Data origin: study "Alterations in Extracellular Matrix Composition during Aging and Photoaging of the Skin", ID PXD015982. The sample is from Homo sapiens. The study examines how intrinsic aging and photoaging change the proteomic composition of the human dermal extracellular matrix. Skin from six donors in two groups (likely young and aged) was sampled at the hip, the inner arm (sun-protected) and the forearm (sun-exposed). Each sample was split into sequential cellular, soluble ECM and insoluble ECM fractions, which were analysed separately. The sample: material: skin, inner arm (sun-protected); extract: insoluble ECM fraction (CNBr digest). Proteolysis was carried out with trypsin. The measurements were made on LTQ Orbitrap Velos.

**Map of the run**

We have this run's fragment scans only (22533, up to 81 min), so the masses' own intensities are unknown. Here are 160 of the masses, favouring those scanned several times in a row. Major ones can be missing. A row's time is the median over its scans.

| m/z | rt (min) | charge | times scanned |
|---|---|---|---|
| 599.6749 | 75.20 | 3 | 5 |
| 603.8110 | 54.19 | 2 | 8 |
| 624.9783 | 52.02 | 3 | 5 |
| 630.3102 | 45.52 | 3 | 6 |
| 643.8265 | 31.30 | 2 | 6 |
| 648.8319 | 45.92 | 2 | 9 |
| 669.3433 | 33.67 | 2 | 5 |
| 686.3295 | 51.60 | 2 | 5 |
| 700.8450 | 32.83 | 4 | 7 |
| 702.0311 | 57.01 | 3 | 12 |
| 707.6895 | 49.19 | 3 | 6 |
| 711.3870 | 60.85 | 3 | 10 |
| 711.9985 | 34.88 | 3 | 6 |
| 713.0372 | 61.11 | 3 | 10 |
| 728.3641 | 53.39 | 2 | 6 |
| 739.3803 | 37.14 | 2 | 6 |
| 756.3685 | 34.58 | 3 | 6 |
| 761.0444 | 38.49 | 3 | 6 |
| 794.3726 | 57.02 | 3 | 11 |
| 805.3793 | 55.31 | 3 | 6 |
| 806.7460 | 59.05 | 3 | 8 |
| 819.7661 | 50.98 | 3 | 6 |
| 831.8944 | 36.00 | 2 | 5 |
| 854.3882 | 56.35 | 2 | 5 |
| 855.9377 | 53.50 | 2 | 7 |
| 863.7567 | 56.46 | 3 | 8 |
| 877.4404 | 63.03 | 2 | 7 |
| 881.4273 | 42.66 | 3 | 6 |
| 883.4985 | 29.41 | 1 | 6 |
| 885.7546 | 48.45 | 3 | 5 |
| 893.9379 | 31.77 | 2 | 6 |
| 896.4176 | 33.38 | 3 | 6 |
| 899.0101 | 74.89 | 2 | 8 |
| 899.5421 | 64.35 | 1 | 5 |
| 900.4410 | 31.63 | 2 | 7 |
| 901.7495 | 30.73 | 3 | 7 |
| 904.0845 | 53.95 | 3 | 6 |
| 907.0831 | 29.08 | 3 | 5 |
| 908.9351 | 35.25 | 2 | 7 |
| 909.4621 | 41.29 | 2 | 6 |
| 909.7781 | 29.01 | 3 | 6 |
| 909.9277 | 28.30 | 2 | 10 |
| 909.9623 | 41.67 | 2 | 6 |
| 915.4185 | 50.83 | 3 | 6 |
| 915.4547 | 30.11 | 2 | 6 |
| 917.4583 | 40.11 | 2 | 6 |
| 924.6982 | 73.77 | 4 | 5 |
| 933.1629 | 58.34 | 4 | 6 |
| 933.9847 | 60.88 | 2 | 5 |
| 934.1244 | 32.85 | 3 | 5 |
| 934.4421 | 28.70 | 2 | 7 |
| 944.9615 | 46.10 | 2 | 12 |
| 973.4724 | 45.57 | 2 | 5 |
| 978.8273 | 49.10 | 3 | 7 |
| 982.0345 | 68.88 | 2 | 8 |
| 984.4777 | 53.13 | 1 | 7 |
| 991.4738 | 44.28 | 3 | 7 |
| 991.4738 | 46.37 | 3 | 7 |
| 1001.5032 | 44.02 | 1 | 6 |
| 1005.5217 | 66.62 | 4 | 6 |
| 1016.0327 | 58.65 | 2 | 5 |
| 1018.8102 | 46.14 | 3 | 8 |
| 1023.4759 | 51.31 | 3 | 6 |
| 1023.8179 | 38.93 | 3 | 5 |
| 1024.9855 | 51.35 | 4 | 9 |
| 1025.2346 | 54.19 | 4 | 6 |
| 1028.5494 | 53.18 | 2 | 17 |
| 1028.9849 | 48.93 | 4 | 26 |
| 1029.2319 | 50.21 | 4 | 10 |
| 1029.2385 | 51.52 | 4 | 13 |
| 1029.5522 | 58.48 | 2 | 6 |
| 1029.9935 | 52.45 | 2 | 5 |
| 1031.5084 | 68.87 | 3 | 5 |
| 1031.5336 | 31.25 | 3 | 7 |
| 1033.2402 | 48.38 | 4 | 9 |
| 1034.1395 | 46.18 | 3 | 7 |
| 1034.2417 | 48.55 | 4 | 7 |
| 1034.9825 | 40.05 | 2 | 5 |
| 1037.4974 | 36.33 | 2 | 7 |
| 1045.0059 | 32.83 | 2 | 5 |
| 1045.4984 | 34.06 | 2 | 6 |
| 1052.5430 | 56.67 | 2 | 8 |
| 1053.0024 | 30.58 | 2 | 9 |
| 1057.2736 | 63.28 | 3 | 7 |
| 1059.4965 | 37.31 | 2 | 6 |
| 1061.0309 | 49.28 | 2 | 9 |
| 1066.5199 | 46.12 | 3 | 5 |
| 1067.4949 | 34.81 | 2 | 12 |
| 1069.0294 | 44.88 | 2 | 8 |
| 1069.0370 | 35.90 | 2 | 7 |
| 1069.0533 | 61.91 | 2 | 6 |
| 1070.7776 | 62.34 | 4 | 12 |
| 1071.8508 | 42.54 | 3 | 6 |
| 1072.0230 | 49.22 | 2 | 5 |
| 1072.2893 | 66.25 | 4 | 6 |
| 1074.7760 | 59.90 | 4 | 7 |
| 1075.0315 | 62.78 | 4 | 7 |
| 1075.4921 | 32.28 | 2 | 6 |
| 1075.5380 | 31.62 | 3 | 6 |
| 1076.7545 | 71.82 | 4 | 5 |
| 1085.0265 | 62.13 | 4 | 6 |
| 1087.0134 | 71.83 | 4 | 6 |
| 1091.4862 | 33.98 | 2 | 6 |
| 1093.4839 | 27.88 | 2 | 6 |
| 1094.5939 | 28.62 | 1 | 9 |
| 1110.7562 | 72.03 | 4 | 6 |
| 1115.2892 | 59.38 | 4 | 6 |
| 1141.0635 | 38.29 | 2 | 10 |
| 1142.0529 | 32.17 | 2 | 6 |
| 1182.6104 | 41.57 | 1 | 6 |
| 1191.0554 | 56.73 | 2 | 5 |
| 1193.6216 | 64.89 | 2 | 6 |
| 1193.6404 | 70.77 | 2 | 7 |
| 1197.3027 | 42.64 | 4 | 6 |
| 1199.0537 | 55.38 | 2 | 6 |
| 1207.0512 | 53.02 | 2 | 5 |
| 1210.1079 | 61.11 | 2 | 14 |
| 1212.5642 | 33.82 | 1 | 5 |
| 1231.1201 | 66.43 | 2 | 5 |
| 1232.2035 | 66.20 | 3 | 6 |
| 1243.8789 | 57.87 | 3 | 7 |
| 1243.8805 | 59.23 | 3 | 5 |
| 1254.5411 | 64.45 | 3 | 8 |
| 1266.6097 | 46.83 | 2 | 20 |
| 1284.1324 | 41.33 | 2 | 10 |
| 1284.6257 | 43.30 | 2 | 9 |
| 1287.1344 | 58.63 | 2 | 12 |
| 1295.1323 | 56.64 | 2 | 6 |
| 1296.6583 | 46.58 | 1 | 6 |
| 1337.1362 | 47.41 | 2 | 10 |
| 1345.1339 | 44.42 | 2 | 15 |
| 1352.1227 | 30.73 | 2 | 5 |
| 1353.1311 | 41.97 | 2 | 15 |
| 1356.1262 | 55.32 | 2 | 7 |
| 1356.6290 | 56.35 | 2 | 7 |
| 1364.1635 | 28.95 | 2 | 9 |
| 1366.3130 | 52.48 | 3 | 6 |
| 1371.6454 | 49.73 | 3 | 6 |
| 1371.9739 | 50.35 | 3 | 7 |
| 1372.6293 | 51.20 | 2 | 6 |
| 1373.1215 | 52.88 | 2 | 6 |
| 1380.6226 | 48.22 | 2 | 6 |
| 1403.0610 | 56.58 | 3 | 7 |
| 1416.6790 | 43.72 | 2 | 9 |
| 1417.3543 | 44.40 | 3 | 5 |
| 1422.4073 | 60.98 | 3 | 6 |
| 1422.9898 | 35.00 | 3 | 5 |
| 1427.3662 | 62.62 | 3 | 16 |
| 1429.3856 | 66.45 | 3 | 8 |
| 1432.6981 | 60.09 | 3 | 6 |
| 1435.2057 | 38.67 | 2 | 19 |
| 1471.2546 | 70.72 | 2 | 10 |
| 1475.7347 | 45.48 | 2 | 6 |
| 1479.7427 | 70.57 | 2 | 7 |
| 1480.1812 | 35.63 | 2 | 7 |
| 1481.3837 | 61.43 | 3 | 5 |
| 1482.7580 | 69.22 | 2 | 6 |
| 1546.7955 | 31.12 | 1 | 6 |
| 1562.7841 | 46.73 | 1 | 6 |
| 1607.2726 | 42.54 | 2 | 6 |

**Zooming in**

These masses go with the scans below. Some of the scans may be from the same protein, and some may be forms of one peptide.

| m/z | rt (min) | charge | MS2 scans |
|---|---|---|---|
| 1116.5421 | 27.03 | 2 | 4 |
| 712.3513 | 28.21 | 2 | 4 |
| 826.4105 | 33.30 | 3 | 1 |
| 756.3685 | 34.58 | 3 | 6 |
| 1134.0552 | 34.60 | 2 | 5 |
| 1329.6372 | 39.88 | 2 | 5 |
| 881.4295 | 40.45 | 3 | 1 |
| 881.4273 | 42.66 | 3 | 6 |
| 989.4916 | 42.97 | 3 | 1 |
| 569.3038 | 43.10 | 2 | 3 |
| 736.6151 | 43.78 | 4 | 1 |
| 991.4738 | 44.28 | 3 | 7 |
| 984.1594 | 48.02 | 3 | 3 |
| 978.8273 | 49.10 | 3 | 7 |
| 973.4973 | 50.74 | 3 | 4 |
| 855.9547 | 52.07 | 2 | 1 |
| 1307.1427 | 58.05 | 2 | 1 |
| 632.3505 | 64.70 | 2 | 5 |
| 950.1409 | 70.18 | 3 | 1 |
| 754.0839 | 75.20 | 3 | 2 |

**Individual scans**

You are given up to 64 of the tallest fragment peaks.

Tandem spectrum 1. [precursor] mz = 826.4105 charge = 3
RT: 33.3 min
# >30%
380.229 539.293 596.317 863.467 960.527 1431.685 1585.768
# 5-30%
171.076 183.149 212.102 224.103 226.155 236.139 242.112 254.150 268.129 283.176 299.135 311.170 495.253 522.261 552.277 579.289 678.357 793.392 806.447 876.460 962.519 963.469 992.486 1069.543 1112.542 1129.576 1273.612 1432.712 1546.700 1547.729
Best match: GPVGPSGP[Oxidation]P[Oxidation]GKDGTSGHPGPIGPP[Oxidation]GPR
Certainty: unlikely
Other contenders: none
Matched peaks: GP[Oxidation] internal at 171.076, GPS-H2O internal at 224.103, a3+ at 226.155, b3-H2O+ at 236.139, GPS internal at 242.112, b3+ at 254.150, GPP[Oxidation] internal at 268.129, a4+ at 283.176, GPSG internal at 299.135, b4+ at 311.170, b6+ at 495.253, y5-NH3+ at 522.261, y5+ at 539.293, b7+ at 552.277, y6-NH3+ at 579.289, y6+ at 596.317, y8+ at 806.447, y9+ at 863.467, y10+ at 960.527, y20++ at 963.469, y24++ at 1112.542

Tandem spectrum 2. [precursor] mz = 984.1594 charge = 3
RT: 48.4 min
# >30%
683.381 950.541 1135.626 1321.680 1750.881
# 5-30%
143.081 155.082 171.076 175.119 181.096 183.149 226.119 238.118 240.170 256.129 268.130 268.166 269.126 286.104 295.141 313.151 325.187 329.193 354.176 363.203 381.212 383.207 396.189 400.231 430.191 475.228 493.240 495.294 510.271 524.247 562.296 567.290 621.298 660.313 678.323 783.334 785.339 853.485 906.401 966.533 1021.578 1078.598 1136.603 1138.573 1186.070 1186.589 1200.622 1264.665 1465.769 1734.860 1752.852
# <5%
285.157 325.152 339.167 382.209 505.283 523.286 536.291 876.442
Best match: GPTGPIGPP[Oxidation]GP[Oxidation]AGQP[Oxidation]GDKGEGGAPGLP[Oxidation]GIAGPR
Certainty: unlikely
Other contenders: GPTGPIGP[Oxidation]P[Oxidation]GPAGQP[Oxidation]GDKGEGGAPGLP[Oxidation]GIAGPR (unlikely)
Matched peaks (best match): P[Oxidation]G-CO internal at 143.081, b2+ at 155.082, P[Oxidation]G internal at 171.076, y1+ at 175.119, GAP internal at 226.119, b3-H2O+ at 238.118, b3+ at 256.129, GPP[Oxidation] internal at 268.130, GPI internal at 268.166, a4+ at 285.157, P[Oxidation]GD internal at 286.104, b4-H2O+ at 295.141, b4+ at 313.151, GPP[Oxidation]G internal at 325.152, GPIG internal at 325.187, y3+ at 329.193, IGPP[Oxidation] internal at 381.212, y4-NH3+ at 383.207, y4+ at 400.231, DKGE internal at 430.191, a6+ at 495.294, b6-H2O+ at 505.283, b6+ at 523.286, b7-H2O+ at 562.296, y7+ at 683.381, y9+ at 853.485, y10+ at 950.541, y11+ at 1021.578, y12+ at 1078.598, y13+ at 1135.626, y14+ at 1264.665, y15+ at 1321.680, y19+ at 1734.860

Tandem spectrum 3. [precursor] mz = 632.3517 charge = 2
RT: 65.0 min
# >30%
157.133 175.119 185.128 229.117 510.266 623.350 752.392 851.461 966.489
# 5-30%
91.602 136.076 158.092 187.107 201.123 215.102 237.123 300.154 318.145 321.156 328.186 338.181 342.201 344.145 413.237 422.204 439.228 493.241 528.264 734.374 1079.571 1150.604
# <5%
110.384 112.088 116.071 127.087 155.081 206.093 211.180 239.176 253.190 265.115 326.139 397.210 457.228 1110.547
Best match: LALDVEIATYR
Certainty: confident
Other contenders: none
Matched peaks: imm. R-NH3 at 112.088, imm. Y at 136.076, a2+ at 157.133, y1-NH3+ at 158.092, y1+ at 175.119, b2+ at 185.128, DV-CO internal at 187.107, LD-CO internal at 201.123, DV internal at 215.102, LD internal at 229.117, TY-CO internal at 237.123, TY internal at 265.115, ALD internal at 300.154, y2-NH3+ at 321.156, LDV internal at 328.186, y2+ at 338.181, VEI internal at 342.201, DVE internal at 344.145, b4+ at 413.237, y3-NH3+ at 422.204, y3+ at 439.228, LDVE internal at 457.228, y4-NH3+ at 493.241, y4+ at 510.266, y5+ at 623.350, y6+ at 752.392, y7+ at 851.461, y8+ at 966.489, y9+ at 1079.571, y10+ at 1150.604

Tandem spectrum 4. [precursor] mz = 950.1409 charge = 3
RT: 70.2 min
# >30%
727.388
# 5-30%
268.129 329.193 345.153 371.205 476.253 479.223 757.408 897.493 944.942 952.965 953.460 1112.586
Best match: GFTGLQGLP[Oxidation]GPP[Oxidation]GPNGEQGSAGIPGPFGPR
Certainty: unlikely
Other contenders: none
Matched peaks: P[Oxidation]GP internal at 268.129, y3+ at 329.193, b4-H2O+ at 345.153, b5+ at 476.253, PP[Oxidation]GPN internal at 479.223, y7+ at 727.388, y9+ at 897.493, y20++ at 952.965, y12+ at 1112.586

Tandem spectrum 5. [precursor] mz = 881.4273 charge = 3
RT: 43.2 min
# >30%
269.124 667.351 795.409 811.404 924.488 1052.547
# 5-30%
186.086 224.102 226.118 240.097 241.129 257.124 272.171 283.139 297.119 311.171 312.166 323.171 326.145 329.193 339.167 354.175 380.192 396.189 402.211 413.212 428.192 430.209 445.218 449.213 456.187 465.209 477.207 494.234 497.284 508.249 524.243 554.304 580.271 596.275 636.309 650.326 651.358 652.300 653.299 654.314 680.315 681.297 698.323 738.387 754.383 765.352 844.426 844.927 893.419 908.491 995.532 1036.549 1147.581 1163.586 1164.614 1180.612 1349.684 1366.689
Best match: GFPGNPGAP[Oxidation]GSPGPAGQQGAIGSP[Oxidation]GPAGPR
Certainty: unlikely
Other contenders: none
Matched peaks: GQ internal at 186.086, PGA internal at 226.118, QQ internal at 257.124, PGN internal at 269.124, y2+ at 272.171, GPAG internal at 283.139, y3-NH3+ at 312.166, PGPA internal at 323.171, GNPG internal at 326.145, y3+ at 329.193, PGAP[Oxidation] internal at 339.167, PAGQ internal at 354.175, PGPAG internal at 380.192, PGAP[Oxidation]G internal at 396.189, b5-NH3+ at 456.187, PGNPGA internal at 494.234, y5+ at 497.284, PGPAGQ internal at 508.249, y6+ at 554.304, y7-NH3+ at 650.326, y7+ at 667.351, b8-H2O+ at 680.315, b8-NH3+ at 681.297, b8+ at 698.323, y8+ at 754.383, y9+ at 811.404, y19++ at 844.426, y19++ 13C at 844.927, y10+ at 924.488, y11+ at 995.532, y12+ at 1052.547, y13-NH3+ at 1163.586, y13+ at 1180.612

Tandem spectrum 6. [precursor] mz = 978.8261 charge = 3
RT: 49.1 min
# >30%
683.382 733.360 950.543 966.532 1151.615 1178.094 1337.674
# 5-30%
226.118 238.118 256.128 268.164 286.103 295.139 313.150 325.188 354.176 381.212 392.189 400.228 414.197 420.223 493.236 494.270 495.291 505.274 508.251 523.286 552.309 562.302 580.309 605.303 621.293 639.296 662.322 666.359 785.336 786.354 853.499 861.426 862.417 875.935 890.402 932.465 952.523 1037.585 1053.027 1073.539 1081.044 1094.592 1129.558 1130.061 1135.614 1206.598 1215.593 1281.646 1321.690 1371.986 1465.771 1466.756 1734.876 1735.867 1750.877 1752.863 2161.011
Best match: GPTGPIGPPGPAGQP[Oxidation]GDKGEGGAP[Oxidation]GLP[Oxidation]GIAGPR
Certainty: likely
Other contenders: none
Matched peaks: GPA internal at 226.118, b3-H2O+ at 238.118, b3+ at 256.128, GPI internal at 268.164, P[Oxidation]GD internal at 286.103, b4-H2O+ at 295.139, b4+ at 313.150, GPIG internal at 325.188, PAGQ internal at 354.176, b5-H2O+ at 392.189, y4+ at 400.228, P[Oxidation]GDK internal at 414.197, PPGPA internal at 420.223, a6+ at 495.291, b6-H2O+ at 505.274, PGPAGQ internal at 508.251, b6+ at 523.286, a7+ at 552.309, b7-H2O+ at 562.302, b7+ at 580.309, y7-NH3+ at 666.359, y7+ at 683.382, y9+ at 853.499, y19++ at 875.935, y10+ at 966.532, y11+ at 1037.585, y24++ at 1081.044, y12+ at 1094.592, y25++ at 1129.558, y25++ 13C at 1130.061, y13+ at 1151.615, y26++ at 1178.094, y27++ at 1206.598, y15+ at 1337.674, y16+ at 1465.771, y19+ at 1750.877

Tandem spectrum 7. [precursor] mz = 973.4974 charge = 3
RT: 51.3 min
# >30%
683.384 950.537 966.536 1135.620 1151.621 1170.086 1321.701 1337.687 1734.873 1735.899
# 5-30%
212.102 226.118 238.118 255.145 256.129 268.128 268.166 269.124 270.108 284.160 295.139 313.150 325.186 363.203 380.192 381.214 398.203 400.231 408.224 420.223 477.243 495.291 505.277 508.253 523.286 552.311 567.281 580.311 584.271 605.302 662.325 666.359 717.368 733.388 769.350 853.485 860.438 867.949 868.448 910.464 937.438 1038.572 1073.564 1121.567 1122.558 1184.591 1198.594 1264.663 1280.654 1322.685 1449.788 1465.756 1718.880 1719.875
Best match: GPTGPIGPPGPAGQPGDKGEGGAP[Oxidation]GLP[Oxidation]GIAGPR
Certainty: unlikely
Other contenders: none
Matched peaks: QP internal at 226.118, b3-H2O+ at 238.118, y2-NH3+ at 255.145, b3+ at 256.129, GPI internal at 268.166, PGD internal at 270.108, P[Oxidation]GL internal at 284.160, b4-H2O+ at 295.139, b4+ at 313.150, GPIG internal at 325.186, PGPAG internal at 380.192, PGDK internal at 398.203, y4+ at 400.231, PPGPA internal at 420.223, PPGPAG internal at 477.243, a6+ at 495.291, b6-H2O+ at 505.277, PGPAGQ internal at 508.253, b6+ at 523.286, a7+ at 552.311, b7+ at 580.311, y7-NH3+ at 666.359, y7+ at 683.384, y16++ at 733.388, y9+ at 853.485, y19++ at 867.949, y19++ 13C at 868.448, b11-H2O+ at 910.464, y10+ at 966.536, y25++ at 1121.567, y13+ at 1151.621, y26++ at 1170.086, b14+ at 1184.591, y27++ at 1198.594, y14+ at 1280.654, y15+ at 1337.687, y16+ at 1465.756, y19+ at 1734.873

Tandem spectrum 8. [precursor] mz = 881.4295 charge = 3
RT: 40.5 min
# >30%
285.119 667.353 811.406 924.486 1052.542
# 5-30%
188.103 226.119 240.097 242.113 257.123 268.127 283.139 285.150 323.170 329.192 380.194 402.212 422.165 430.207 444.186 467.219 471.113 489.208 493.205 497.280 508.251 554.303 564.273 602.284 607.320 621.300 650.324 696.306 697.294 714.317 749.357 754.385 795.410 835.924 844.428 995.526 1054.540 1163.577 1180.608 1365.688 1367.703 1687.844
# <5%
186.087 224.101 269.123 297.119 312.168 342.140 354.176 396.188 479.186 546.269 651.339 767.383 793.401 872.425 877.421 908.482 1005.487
Best match: GFP[Oxidation]GNPGAPGSPGPAGQQGAIGSP[Oxidation]GPAGPR
Certainty: likely
Other contenders: none
Matched peaks: GQ internal at 186.087, PGS-H2O internal at 224.101, PGA internal at 226.119, PGS internal at 242.113, QQ internal at 257.123, P[Oxidation]GP internal at 268.127, GNP internal at 269.123, GAPG internal at 283.139, P[Oxidation]GN internal at 285.119, y3-NH3+ at 312.168, PGAP internal at 323.170, y3+ at 329.192, PAGQ internal at 354.176, PGAPG internal at 380.194, PGSPG internal at 396.188, b5+ at 489.208, y5+ at 497.280, PGPAGQ internal at 508.251, y6+ at 554.303, y7-NH3+ at 650.324, y7+ at 667.353, b8-H2O+ at 696.306, b8-NH3+ at 697.294, b8+ at 714.317, y8+ at 754.385, y17++ at 767.383, y9-H2O+ at 793.401, y9+ at 811.406, y19-NH3++ at 835.924, y19++ at 844.428, y10+ at 924.486, y11+ at 995.526, y12+ at 1052.542, y13-NH3+ at 1163.577, y13+ at 1180.608, y15+ at 1365.688, y19+ at 1687.844

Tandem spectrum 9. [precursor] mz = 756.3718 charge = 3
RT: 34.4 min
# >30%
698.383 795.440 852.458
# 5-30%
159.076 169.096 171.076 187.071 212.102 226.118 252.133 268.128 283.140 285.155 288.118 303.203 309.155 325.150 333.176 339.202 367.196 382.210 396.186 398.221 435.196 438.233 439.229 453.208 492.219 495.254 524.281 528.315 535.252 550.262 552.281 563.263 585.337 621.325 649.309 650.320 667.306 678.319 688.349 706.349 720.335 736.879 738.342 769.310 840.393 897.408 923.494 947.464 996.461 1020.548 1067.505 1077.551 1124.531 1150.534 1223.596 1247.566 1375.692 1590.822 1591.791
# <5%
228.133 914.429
Best match: GEGGPP[Oxidation]GVAGPPGGSGPAGPP[Oxidation]GPQGVK
Certainty: likely
Other contenders: none
Matched peaks: a2+ at 159.076, PA internal at 169.096, P[Oxidation]G internal at 171.076, b2+ at 187.071, GGP internal at 212.102, PQ internal at 226.118, GVA internal at 228.133, GPP internal at 252.133, GPP[Oxidation] internal at 268.128, GPQ internal at 283.140, QGV internal at 285.155, y3+ at 303.203, GPPG internal at 309.155, GGPP[Oxidation] internal at 325.150, PP[Oxidation]GV internal at 367.196, PQGV internal at 382.210, P[Oxidation]GPQ internal at 396.186, y8++ at 398.221, PP[Oxidation]GVA internal at 438.233, P[Oxidation]GPQG internal at 453.208, PP[Oxidation]GVAG internal at 495.254, y5+ at 528.315, PP[Oxidation]GPQG internal at 550.262, P[Oxidation]GPQGV internal at 552.281, y6+ at 585.337, b8+ at 667.306, y16++ at 688.349, y7+ at 698.383, b9-H2O+ at 720.335, y17++ at 736.879, b9+ at 738.342, y8+ at 795.440, y9+ at 852.458, y10+ at 923.494, y11+ at 1020.548, b16+ at 1247.566, y16+ at 1375.692

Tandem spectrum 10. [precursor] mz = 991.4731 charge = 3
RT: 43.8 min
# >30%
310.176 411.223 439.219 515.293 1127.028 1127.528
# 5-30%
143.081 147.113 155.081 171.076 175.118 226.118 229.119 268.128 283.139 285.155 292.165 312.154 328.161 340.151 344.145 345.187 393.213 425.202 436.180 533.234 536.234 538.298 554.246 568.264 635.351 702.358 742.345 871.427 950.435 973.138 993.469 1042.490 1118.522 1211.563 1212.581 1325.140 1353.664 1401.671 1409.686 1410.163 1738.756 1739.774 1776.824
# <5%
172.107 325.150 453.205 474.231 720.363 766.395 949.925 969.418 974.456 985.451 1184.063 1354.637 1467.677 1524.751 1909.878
Best match: GPP[Oxidation]GPQGLP[Oxidation]GLAGTAGEP[Oxidation]GRDGNPGSDGLP[Oxidation]GR
Certainty: unlikely
Other contenders: GP[Oxidation]PGPQGLP[Oxidation]GLAGTAGEP[Oxidation]GRDGNPGSDGLP[Oxidation]GR (unlikely)
Matched peaks (best match): b2+ at 155.081, y1+ at 175.118, b3+ at 268.128, GPQ internal at 283.139, b4+ at 325.150, y3-NH3+ at 328.161, y3+ at 345.187, P[Oxidation]GPQG internal at 453.205, y5+ at 515.293, b6-NH3+ at 533.234, b8-H2O+ at 702.358, b8+ at 720.363, y15++ at 742.345, y9+ at 871.427, y20++ at 949.925, y11+ at 1042.490, y24-NH3++ at 1118.522, y24++ at 1127.028, y24++ 13C at 1127.528, y30++ at 1409.686

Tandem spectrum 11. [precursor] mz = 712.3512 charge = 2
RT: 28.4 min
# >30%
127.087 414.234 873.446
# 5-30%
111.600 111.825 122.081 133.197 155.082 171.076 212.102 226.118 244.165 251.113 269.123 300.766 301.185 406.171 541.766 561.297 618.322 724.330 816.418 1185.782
Best match: GPNGPQGPTGFP[Oxidation]GPK
Certainty: probable
Other contenders: none
Matched peaks: a2+ at 127.087, b2+ at 155.082, P[Oxidation]G internal at 171.076, PN internal at 212.102, PQ internal at 226.118, y2+ at 244.165, b3-H2O+ at 251.113, b3+ at 269.123, y3+ at 301.185, b5-NH3+ at 406.171, y4+ at 414.234, y5+ at 561.297, y6+ at 618.322, y8+ at 816.418, y9+ at 873.446

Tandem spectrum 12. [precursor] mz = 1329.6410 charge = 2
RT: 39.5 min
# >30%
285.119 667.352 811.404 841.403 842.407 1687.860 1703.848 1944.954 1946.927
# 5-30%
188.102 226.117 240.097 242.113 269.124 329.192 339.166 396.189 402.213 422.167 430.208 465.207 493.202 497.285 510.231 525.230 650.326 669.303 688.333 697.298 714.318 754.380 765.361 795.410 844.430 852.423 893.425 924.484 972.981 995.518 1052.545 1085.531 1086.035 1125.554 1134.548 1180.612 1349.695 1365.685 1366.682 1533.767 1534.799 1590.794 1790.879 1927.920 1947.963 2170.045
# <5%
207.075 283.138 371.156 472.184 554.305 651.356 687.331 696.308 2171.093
Best match: GFP[Oxidation]GNPGAPGSP[Oxidation]GPAGQQGAIGSP[Oxidation]GPAGPR
Certainty: possible
Other contenders: GFP[Oxidation]GNPGAP[Oxidation]GSPGPAGQQGAIGSP[Oxidation]GPAGPR (unlikely)
Matched peaks (best match): PGA internal at 226.117, PGS internal at 242.113, GNP internal at 269.124, GAPG internal at 283.138, P[Oxidation]GN internal at 285.119, y3+ at 329.192, P[Oxidation]GPA internal at 339.166, P[Oxidation]GPAG internal at 396.189, b5-NH3+ at 472.184, y5+ at 497.285, P[Oxidation]GNPGA internal at 510.231, y6+ at 554.305, y7-NH3+ at 650.326, y7+ at 667.352, b8-H2O+ at 696.308, b8-NH3+ at 697.298, b8+ at 714.318, y8+ at 754.380, y9+ at 811.404, y19++ at 852.423, y10+ at 924.484, y22++ at 972.981, y11+ at 995.518, y12+ at 1052.545, y25++ at 1085.531, y25++ 13C at 1086.035, y13+ at 1180.612, y15+ at 1365.685, y15+ 13C at 1366.682, y17+ at 1533.767, y18+ at 1590.794, y19+ at 1703.848, y20+ at 1790.879, y22-NH3+ at 1927.920, y22+ at 1944.954, y25+ at 2170.045

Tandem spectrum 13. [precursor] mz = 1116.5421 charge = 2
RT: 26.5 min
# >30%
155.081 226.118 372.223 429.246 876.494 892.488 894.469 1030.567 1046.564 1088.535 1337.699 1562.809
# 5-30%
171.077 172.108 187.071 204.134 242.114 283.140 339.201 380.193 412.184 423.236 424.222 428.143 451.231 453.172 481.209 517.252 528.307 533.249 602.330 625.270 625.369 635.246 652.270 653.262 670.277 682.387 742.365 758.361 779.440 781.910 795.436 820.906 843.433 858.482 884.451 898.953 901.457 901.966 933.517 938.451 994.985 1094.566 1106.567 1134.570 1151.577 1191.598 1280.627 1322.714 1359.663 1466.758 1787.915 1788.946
Best match: GENGSPGAPGAP[Oxidation]GHPGPPGPVGPAGK
Certainty: possible
Other contenders: GENGSPGAPGAPGHP[Oxidation]GPPGPVGPAGK (unlikely)
Matched peaks (best match): PG internal at 155.081, P[Oxidation]G internal at 171.077, b2+ at 187.071, y2+ at 204.134, PGA internal at 226.118, GSP internal at 242.114, GAPG internal at 283.140, y4+ at 372.223, PGAPG internal at 380.193, b5-NH3+ at 428.143, y5+ at 429.246, PGAPGA internal at 451.231, PGAP[Oxidation]GH internal at 533.249, y7+ at 625.369, b8-H2O+ at 652.270, b8+ at 670.277, y8+ at 682.387, y9+ at 779.440, y18++ at 781.910, y10+ at 876.494, y21++ at 894.469, y11+ at 933.517, y12+ at 1030.567, y15+ at 1337.699, y18+ at 1562.809, y21+ at 1787.915

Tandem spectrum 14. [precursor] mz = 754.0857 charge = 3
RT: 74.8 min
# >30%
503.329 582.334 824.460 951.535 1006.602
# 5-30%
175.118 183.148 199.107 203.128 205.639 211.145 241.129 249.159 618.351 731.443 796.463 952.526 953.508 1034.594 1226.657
Best match: TRPINLEPIFQGYIDSLKR
Certainty: confident
Other contenders: none
Matched peaks: y1+ at 175.118, PI-CO internal at 183.148, PI internal at 211.145, b2-NH3+ at 241.129, y4+ at 503.329, b5+ at 582.334, y5+ at 618.351, y6+ at 731.443, a7+ at 796.463, b7+ at 824.460, y8+ at 951.535, y16++ at 953.508, a9+ at 1006.602, b9+ at 1034.594, y10+ at 1226.657

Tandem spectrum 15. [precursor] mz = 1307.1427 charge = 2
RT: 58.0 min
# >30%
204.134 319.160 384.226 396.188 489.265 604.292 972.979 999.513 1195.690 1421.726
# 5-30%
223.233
Best match: GPSGLP[Oxidation]GSP[Oxidation]GPP[Oxidation]GPP[Oxidation]GIQGPAGLDGLDGK
Certainty: unlikely
Other contenders: none
Matched peaks: y2+ at 204.134, y3+ at 319.160, y5+ at 489.265, y6+ at 604.292, y21++ at 972.979, y11+ at 999.513

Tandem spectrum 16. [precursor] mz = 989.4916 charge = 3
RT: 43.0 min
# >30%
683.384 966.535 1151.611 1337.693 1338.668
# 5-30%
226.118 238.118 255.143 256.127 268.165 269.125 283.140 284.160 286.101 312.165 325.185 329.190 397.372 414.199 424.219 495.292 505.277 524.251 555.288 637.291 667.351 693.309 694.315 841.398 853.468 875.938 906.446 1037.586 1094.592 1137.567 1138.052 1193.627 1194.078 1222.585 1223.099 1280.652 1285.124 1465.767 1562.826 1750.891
Best match: GPTGPIGP[Oxidation]P[Oxidation]GPAGQP[Oxidation]GDKGEGGAP[Oxidation]GLP[Oxidation]GIAGPR
Certainty: unlikely
Other contenders: GPTGPIGPP[Oxidation]GP[Oxidation]AGQP[Oxidation]GDKGEGGAP[Oxidation]GLP[Oxidation]GIAGPR (unlikely)
Matched peaks (best match): GPA internal at 226.118, b3-H2O+ at 238.118, y2-NH3+ at 255.143, b3+ at 256.127, GPI internal at 268.165, GPAG internal at 283.140, IGP[Oxidation] internal at 284.160, P[Oxidation]GD internal at 286.101, y3-NH3+ at 312.165, GPIG internal at 325.185, y3+ at 329.190, P[Oxidation]GDK internal at 414.199, b6-H2O+ at 505.277, y7+ at 683.384, y19++ at 875.938, y10+ at 966.535, y11+ at 1037.586, y12+ at 1094.592, y25++ at 1137.567, y13+ at 1151.611, y26++ at 1194.078, y27++ at 1222.585, y14+ at 1280.652, y15+ at 1337.693, y16+ at 1465.767, y19+ at 1750.891

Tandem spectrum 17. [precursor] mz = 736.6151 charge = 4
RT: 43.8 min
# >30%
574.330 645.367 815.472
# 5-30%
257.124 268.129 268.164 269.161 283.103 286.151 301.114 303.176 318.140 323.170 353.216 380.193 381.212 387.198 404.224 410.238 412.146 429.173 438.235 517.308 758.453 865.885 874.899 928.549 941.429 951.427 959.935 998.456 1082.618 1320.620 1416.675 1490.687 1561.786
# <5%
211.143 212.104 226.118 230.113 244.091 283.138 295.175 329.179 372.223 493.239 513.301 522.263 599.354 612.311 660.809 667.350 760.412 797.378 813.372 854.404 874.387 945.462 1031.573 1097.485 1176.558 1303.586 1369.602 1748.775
Best match: GDAGQP[Oxidation]GEKGSP[Oxidation]GAQGPPGAP[Oxidation]GPLGIAGITGAR
Certainty: unlikely
Other contenders: GDAGQP[Oxidation]GEKGSPGAQGPP[Oxidation]GAP[Oxidation]GPLGIAGITGAR (unlikely); GDAGQPGEKGSP[Oxidation]GAQGPP[Oxidation]GAP[Oxidation]GPLGIAGITGAR (unlikely)
Matched peaks (best match): PL internal at 211.143, TGA-H2O internal at 212.104, PGA internal at 226.118, TGA internal at 230.113, b3+ at 244.091, AGQ internal at 257.124, P[Oxidation]GP internal at 268.129, GPL internal at 268.164, b4-H2O+ at 283.103, QGP internal at 283.138, y3-NH3+ at 286.151, b4+ at 301.114, y3+ at 303.176, PPGA internal at 323.170, GITG internal at 329.179, QGPP internal at 380.193, P[Oxidation]GPL internal at 381.212, y4-NH3+ at 387.198, y4+ at 404.224, b5-NH3+ at 412.146, b5+ at 429.173, P[Oxidation]GPLG internal at 438.235, PPGAP[Oxidation]G internal at 493.239, y11++ at 513.301, y5+ at 517.308, y6+ at 574.330, y7+ at 645.367, y8+ at 758.453, y9+ at 815.472, b20-H2O++ at 865.885, b20++ at 874.899, y10+ at 928.549, b22-NH3++ at 951.427, b22++ at 959.935, y12+ at 1082.618, b27-H2O++ at 1176.558, b15+ at 1369.602, b20+ at 1748.775

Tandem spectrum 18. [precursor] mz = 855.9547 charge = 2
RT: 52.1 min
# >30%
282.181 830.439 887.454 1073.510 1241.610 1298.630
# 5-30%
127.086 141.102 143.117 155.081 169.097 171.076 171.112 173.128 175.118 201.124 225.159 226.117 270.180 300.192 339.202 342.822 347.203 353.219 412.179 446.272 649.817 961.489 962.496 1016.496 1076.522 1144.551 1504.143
Best match: LSVLGPAGEGPSAEVTAR
Certainty: confident
Other contenders: none
Matched peaks: GP-CO internal at 127.086, PA-CO internal at 141.102, LG-CO internal at 143.117, GP internal at 155.081, PA internal at 169.097, LG internal at 171.112, a2+ at 173.128, y1+ at 175.118, b2+ at 201.124, GPA internal at 226.117, VLG internal at 270.180, b3-H2O+ at 282.181, b3+ at 300.192, LGPA internal at 339.202, y3+ at 347.203, PAGEG internal at 412.179, y4+ at 446.272, y14++ at 649.817, y8+ at 830.439, y9+ at 887.454, y10+ at 1016.496, y11+ at 1073.510, y12+ at 1144.551, y13+ at 1241.610, y14+ at 1298.630

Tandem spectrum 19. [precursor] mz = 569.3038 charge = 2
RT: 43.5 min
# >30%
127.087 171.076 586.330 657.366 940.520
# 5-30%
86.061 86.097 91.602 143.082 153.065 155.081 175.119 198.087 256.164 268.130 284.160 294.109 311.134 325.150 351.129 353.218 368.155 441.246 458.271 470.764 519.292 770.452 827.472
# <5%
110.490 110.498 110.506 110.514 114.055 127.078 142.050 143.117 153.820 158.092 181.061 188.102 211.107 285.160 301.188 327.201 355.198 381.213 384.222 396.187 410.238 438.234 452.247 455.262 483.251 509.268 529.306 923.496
Best match: GPP[Oxidation]GAIGPKGDR
Certainty: unlikely
Other contenders: none
Matched peaks: imm. L/I at 86.097, a2+ at 127.087, b2+ at 155.081, y1-NH3+ at 158.092, y1+ at 175.119, b3+ at 268.130, b4+ at 325.150, P[Oxidation]GAI internal at 355.198, b5+ at 396.187, PP[Oxidation]GAI internal at 452.247, b6+ at 509.268

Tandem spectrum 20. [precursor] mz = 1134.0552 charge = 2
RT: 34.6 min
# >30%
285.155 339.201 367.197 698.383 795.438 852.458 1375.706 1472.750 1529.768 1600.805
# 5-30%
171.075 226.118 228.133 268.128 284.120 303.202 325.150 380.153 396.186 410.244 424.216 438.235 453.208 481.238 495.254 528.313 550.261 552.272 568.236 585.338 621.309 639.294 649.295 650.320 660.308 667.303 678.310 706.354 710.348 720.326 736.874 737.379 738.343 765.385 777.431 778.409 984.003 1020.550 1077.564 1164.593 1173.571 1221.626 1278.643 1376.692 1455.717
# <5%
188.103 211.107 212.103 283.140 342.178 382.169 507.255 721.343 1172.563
Best match: GEGGPP[Oxidation]GVAGPPGGSGPAGPP[Oxidation]GPQGVK
Certainty: likely
Other contenders: none
Matched peaks: P[Oxidation]G internal at 171.075, PP[Oxidation] internal at 211.107, GGP internal at 212.103, PQ internal at 226.118, GVA internal at 228.133, GPP[Oxidation] internal at 268.128, GPQ internal at 283.140, QGV internal at 285.155, y3+ at 303.202, GGPP[Oxidation] internal at 325.150, PP[Oxidation]GV internal at 367.197, b5-H2O+ at 380.153, P[Oxidation]GPQ internal at 396.186, PP[Oxidation]GVA internal at 438.235, P[Oxidation]GPQG internal at 453.208, PP[Oxidation]GVAG internal at 495.254, y5+ at 528.313, PP[Oxidation]GPQG internal at 550.261, b7+ at 568.236, y6+ at 585.338, b8-H2O+ at 649.295, b8+ at 667.303, y7+ at 698.383, a9+ at 710.348, b9-H2O+ at 720.326, y17++ at 736.874, y17++ 13C at 737.379, b9+ at 738.343, y18++ at 765.385, y8-NH3+ at 778.409, y8+ at 795.438, y9+ at 852.458, y23++ at 984.003, y11+ at 1020.550, y12+ at 1077.564, y13+ at 1164.593, y14+ at 1221.626, y15+ at 1278.643, y16+ at 1375.706, y17-NH3+ at 1455.717, y17+ at 1472.750, y18+ at 1529.768, y19+ at 1600.805

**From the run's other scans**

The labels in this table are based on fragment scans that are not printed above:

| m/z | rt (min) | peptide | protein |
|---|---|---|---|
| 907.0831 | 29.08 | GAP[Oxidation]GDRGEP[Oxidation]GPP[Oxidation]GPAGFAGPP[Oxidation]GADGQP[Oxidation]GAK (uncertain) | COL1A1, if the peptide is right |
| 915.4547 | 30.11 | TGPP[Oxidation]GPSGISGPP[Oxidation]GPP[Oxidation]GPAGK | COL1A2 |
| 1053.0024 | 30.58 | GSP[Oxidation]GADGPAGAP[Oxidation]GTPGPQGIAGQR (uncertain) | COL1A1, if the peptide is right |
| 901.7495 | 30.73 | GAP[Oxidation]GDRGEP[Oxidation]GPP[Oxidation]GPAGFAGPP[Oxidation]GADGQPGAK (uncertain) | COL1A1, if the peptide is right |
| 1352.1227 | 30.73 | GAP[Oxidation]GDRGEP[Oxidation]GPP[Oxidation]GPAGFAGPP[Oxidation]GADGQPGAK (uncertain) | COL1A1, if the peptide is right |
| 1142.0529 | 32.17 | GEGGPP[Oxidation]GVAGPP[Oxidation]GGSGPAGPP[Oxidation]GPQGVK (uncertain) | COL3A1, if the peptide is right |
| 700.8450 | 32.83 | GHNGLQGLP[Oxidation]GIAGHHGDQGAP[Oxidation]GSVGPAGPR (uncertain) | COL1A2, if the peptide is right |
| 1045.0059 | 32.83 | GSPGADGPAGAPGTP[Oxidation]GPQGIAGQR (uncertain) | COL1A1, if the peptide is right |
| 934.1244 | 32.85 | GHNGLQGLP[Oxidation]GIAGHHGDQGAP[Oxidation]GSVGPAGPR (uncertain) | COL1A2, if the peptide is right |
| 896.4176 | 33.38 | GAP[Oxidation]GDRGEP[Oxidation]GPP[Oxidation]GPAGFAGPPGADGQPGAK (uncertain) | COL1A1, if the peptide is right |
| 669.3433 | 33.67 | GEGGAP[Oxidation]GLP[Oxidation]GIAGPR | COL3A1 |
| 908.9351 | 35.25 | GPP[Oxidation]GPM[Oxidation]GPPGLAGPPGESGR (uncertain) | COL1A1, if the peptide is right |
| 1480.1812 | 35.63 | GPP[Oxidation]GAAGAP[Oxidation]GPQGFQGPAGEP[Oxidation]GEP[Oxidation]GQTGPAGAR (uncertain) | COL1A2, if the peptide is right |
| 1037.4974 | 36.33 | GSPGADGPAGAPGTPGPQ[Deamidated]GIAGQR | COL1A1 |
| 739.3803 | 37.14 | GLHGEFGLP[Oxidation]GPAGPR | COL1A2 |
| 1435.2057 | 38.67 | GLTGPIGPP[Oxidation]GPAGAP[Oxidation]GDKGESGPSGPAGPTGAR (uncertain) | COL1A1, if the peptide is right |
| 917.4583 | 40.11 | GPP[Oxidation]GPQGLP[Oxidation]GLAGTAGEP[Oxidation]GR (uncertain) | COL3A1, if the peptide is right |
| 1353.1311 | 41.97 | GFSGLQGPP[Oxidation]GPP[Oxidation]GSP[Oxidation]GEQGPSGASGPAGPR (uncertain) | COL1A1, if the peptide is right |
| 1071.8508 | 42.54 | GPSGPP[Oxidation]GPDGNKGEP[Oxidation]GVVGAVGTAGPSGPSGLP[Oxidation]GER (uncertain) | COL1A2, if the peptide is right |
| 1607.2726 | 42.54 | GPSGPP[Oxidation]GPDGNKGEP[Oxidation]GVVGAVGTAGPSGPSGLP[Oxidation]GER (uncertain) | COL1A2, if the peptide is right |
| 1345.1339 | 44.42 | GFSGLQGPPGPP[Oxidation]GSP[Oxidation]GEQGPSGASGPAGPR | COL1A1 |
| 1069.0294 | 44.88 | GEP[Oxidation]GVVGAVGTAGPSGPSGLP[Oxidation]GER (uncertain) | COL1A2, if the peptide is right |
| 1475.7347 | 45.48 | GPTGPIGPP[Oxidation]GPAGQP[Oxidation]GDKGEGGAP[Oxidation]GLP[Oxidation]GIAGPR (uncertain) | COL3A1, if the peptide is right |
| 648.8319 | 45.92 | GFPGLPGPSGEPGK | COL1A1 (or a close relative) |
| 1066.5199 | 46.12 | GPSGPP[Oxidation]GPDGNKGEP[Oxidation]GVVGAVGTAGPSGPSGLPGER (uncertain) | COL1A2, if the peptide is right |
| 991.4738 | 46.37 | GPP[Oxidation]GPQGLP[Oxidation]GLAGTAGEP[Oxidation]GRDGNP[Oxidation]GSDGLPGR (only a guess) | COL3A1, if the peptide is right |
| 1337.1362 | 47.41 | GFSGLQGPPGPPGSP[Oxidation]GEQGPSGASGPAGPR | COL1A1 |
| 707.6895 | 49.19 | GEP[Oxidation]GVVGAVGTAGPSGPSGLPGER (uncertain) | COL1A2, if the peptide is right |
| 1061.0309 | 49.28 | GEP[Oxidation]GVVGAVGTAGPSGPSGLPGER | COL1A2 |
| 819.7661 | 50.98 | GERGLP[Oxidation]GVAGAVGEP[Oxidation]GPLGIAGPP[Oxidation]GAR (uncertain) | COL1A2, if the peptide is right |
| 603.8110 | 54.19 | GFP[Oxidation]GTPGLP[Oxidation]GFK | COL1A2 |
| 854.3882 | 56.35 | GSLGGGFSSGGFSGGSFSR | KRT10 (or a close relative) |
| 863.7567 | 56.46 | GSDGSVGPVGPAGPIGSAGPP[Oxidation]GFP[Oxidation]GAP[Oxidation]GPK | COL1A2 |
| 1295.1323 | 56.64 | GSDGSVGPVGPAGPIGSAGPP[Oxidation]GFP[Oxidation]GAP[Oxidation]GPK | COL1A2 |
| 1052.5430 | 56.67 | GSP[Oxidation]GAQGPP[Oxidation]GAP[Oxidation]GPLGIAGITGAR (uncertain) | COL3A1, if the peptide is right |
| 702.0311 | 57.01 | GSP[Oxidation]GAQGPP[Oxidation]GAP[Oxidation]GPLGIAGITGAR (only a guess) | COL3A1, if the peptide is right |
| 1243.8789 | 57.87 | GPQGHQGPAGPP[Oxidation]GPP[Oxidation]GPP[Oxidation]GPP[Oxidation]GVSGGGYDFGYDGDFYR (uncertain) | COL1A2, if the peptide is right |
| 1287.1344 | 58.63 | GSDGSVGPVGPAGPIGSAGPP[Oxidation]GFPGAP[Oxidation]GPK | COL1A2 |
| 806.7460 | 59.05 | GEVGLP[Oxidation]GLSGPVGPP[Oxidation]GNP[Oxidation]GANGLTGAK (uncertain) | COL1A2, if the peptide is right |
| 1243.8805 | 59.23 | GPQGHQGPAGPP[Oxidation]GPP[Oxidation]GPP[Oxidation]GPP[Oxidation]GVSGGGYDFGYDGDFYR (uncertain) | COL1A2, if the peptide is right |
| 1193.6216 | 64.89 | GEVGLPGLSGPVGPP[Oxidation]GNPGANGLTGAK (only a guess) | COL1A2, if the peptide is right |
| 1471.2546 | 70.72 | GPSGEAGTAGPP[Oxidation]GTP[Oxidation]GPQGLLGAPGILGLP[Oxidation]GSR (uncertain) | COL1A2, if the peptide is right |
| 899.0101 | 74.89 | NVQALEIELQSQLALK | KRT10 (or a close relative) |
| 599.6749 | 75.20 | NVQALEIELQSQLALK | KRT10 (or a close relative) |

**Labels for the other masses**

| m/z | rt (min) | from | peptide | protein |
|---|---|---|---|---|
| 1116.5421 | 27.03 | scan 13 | GENGSPGAPGAP[Oxidation]GHPGPPGPVGPAGK (only a guess) | COL3A1, if the peptide is right |
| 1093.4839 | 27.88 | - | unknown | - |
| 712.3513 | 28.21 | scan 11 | GPNGPQGPTGFP[Oxidation]GPK | COL5A1 |
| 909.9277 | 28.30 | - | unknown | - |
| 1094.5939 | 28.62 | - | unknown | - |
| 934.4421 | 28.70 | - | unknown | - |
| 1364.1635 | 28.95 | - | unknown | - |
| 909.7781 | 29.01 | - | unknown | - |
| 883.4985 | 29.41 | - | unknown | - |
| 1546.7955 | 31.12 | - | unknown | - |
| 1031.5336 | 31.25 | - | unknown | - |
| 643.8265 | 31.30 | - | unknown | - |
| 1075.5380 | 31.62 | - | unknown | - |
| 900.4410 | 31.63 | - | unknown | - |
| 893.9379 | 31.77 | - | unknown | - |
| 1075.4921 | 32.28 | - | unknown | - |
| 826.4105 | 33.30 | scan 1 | GPVGPSGP[Oxidation]P[Oxidation]GKDGTSGHPGPIGPP[Oxidation]GPR (only a guess) | COL3A1, if the peptide is right |
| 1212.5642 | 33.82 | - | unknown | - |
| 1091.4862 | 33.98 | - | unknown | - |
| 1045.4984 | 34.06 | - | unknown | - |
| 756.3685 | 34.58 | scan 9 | GEGGPP[Oxidation]GVAGPPGGSGPAGPP[Oxidation]GPQGVK (uncertain) | COL3A1, if the peptide is right |
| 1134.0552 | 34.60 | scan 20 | GEGGPP[Oxidation]GVAGPPGGSGPAGPP[Oxidation]GPQGVK (uncertain) | COL3A1, if the peptide is right |
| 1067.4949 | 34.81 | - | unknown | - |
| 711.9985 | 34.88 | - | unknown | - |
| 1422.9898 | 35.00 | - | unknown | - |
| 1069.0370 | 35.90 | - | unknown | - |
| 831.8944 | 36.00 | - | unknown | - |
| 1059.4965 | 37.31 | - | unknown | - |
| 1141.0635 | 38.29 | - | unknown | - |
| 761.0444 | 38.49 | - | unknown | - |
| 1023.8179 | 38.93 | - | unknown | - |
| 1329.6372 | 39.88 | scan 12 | GFP[Oxidation]GNPGAPGSP[Oxidation]GPAGQQGAIGSP[Oxidation]GPAGPR (uncertain) | COL3A1, if the peptide is right |
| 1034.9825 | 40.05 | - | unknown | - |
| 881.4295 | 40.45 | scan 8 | GFP[Oxidation]GNPGAPGSPGPAGQQGAIGSP[Oxidation]GPAGPR (uncertain) | COL3A1, if the peptide is right |
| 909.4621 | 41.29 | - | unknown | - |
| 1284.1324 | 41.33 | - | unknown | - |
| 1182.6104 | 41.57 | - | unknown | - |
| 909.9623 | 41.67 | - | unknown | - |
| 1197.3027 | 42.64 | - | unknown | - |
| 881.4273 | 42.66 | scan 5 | GFPGNPGAP[Oxidation]GSPGPAGQQGAIGSP[Oxidation]GPAGPR (only a guess) | COL3A1, if the peptide is right |
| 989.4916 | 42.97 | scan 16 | GPTGPIGP[Oxidation]P[Oxidation]GPAGQP[Oxidation]GDKGEGGAP[Oxidation]GLP[Oxidation]GIAGPR (only a guess) | COL3A1, if the peptide is right |
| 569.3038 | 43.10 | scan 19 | GPP[Oxidation]GAIGPKGDR (only a guess) | COL7A1, if the peptide is right |
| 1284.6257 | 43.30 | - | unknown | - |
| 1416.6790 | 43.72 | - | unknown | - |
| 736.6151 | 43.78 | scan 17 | GDAGQP[Oxidation]GEKGSP[Oxidation]GAQGPPGAP[Oxidation]GPLGIAGITGAR (only a guess) | COL3A1, if the peptide is right |
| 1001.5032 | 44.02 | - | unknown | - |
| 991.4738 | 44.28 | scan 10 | GPP[Oxidation]GPQGLP[Oxidation]GLAGTAGEP[Oxidation]GRDGNPGSDGLP[Oxidation]GR (only a guess) | COL3A1, if the peptide is right |
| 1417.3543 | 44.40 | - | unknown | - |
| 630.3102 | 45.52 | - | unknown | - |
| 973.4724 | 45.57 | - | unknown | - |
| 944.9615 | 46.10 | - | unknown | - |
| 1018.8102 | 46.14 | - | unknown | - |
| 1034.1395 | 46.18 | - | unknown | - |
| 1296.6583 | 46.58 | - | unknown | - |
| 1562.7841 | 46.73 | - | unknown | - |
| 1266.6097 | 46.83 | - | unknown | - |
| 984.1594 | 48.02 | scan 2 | GPTGPIGPP[Oxidation]GP[Oxidation]AGQP[Oxidation]GDKGEGGAPGLP[Oxidation]GIAGPR (only a guess) | COL3A1, if the peptide is right |
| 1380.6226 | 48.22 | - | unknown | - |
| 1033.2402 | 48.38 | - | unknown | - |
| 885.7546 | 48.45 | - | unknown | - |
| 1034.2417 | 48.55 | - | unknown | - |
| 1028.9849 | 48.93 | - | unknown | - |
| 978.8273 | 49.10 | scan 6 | GPTGPIGPPGPAGQP[Oxidation]GDKGEGGAP[Oxidation]GLP[Oxidation]GIAGPR (uncertain) | COL3A1, if the peptide is right |
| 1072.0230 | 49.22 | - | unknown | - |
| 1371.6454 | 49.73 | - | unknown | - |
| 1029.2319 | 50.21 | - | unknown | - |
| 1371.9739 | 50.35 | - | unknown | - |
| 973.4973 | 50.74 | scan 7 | GPTGPIGPPGPAGQPGDKGEGGAP[Oxidation]GLP[Oxidation]GIAGPR (only a guess) | COL3A1, if the peptide is right |
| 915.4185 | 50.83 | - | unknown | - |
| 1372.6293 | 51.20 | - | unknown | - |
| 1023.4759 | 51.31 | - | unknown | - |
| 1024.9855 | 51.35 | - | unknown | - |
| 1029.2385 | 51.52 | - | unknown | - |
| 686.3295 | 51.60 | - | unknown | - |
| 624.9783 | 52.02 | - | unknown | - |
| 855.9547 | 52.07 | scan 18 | LSVLGPAGEGPSAEVTAR | COL7A1 |
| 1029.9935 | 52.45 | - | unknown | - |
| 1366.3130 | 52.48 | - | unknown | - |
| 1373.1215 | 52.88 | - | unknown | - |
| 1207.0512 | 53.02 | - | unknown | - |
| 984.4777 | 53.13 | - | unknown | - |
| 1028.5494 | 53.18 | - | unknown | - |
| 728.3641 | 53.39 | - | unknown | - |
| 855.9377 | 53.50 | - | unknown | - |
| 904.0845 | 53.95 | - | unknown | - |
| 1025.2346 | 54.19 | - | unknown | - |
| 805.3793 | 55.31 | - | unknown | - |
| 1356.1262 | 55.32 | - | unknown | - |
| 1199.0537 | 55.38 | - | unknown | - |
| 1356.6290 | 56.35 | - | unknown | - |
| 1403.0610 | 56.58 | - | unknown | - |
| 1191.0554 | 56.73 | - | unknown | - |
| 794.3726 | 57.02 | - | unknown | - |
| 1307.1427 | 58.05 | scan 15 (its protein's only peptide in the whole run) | GPSGLP[Oxidation]GSP[Oxidation]GPP[Oxidation]GPP[Oxidation]GIQGPAGLDGLDGK (only a guess) | COL16A1, if the peptide is right (rests on one peptide) |
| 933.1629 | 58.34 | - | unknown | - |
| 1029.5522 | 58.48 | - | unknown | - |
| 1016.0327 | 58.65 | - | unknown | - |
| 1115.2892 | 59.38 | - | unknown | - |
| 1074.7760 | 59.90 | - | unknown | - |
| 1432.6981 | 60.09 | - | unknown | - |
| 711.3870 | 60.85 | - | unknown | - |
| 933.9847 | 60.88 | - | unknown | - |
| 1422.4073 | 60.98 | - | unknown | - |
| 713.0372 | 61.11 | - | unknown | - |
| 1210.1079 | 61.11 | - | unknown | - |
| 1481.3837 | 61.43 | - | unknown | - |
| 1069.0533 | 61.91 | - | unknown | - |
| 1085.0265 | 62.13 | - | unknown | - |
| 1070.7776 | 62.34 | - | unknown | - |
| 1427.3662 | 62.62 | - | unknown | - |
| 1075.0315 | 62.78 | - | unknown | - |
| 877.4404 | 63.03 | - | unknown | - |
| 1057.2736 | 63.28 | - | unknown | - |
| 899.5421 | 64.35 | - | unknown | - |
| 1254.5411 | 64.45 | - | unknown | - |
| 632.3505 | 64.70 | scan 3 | LALDVEIATYR | KRT2 (or a close relative) |
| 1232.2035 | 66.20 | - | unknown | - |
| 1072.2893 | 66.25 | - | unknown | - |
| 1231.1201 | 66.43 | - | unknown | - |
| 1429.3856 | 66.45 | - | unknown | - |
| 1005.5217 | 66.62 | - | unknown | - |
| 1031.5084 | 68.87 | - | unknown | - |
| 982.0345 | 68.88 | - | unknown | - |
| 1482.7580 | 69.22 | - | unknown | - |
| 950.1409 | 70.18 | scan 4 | GFTGLQGLP[Oxidation]GPP[Oxidation]GPNGEQGSAGIPGPFGPR (only a guess) | COL5A2, if the peptide is right |
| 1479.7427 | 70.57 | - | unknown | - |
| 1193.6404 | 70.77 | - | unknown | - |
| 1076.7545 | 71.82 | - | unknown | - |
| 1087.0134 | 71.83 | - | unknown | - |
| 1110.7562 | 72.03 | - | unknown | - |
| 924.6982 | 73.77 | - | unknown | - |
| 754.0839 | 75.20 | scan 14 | TRPINLEPIFQGYIDSLKR | KRT2 (or a close relative) |

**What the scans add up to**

- Scans 3 and 14: 2 peptides of Keratin, type II cytoskeletal 2 epidermal (KRT2, P35908). These scans cover residues 220-238 and 471-481 of its 639 residues. 1 of the peptides could also come from a close relative.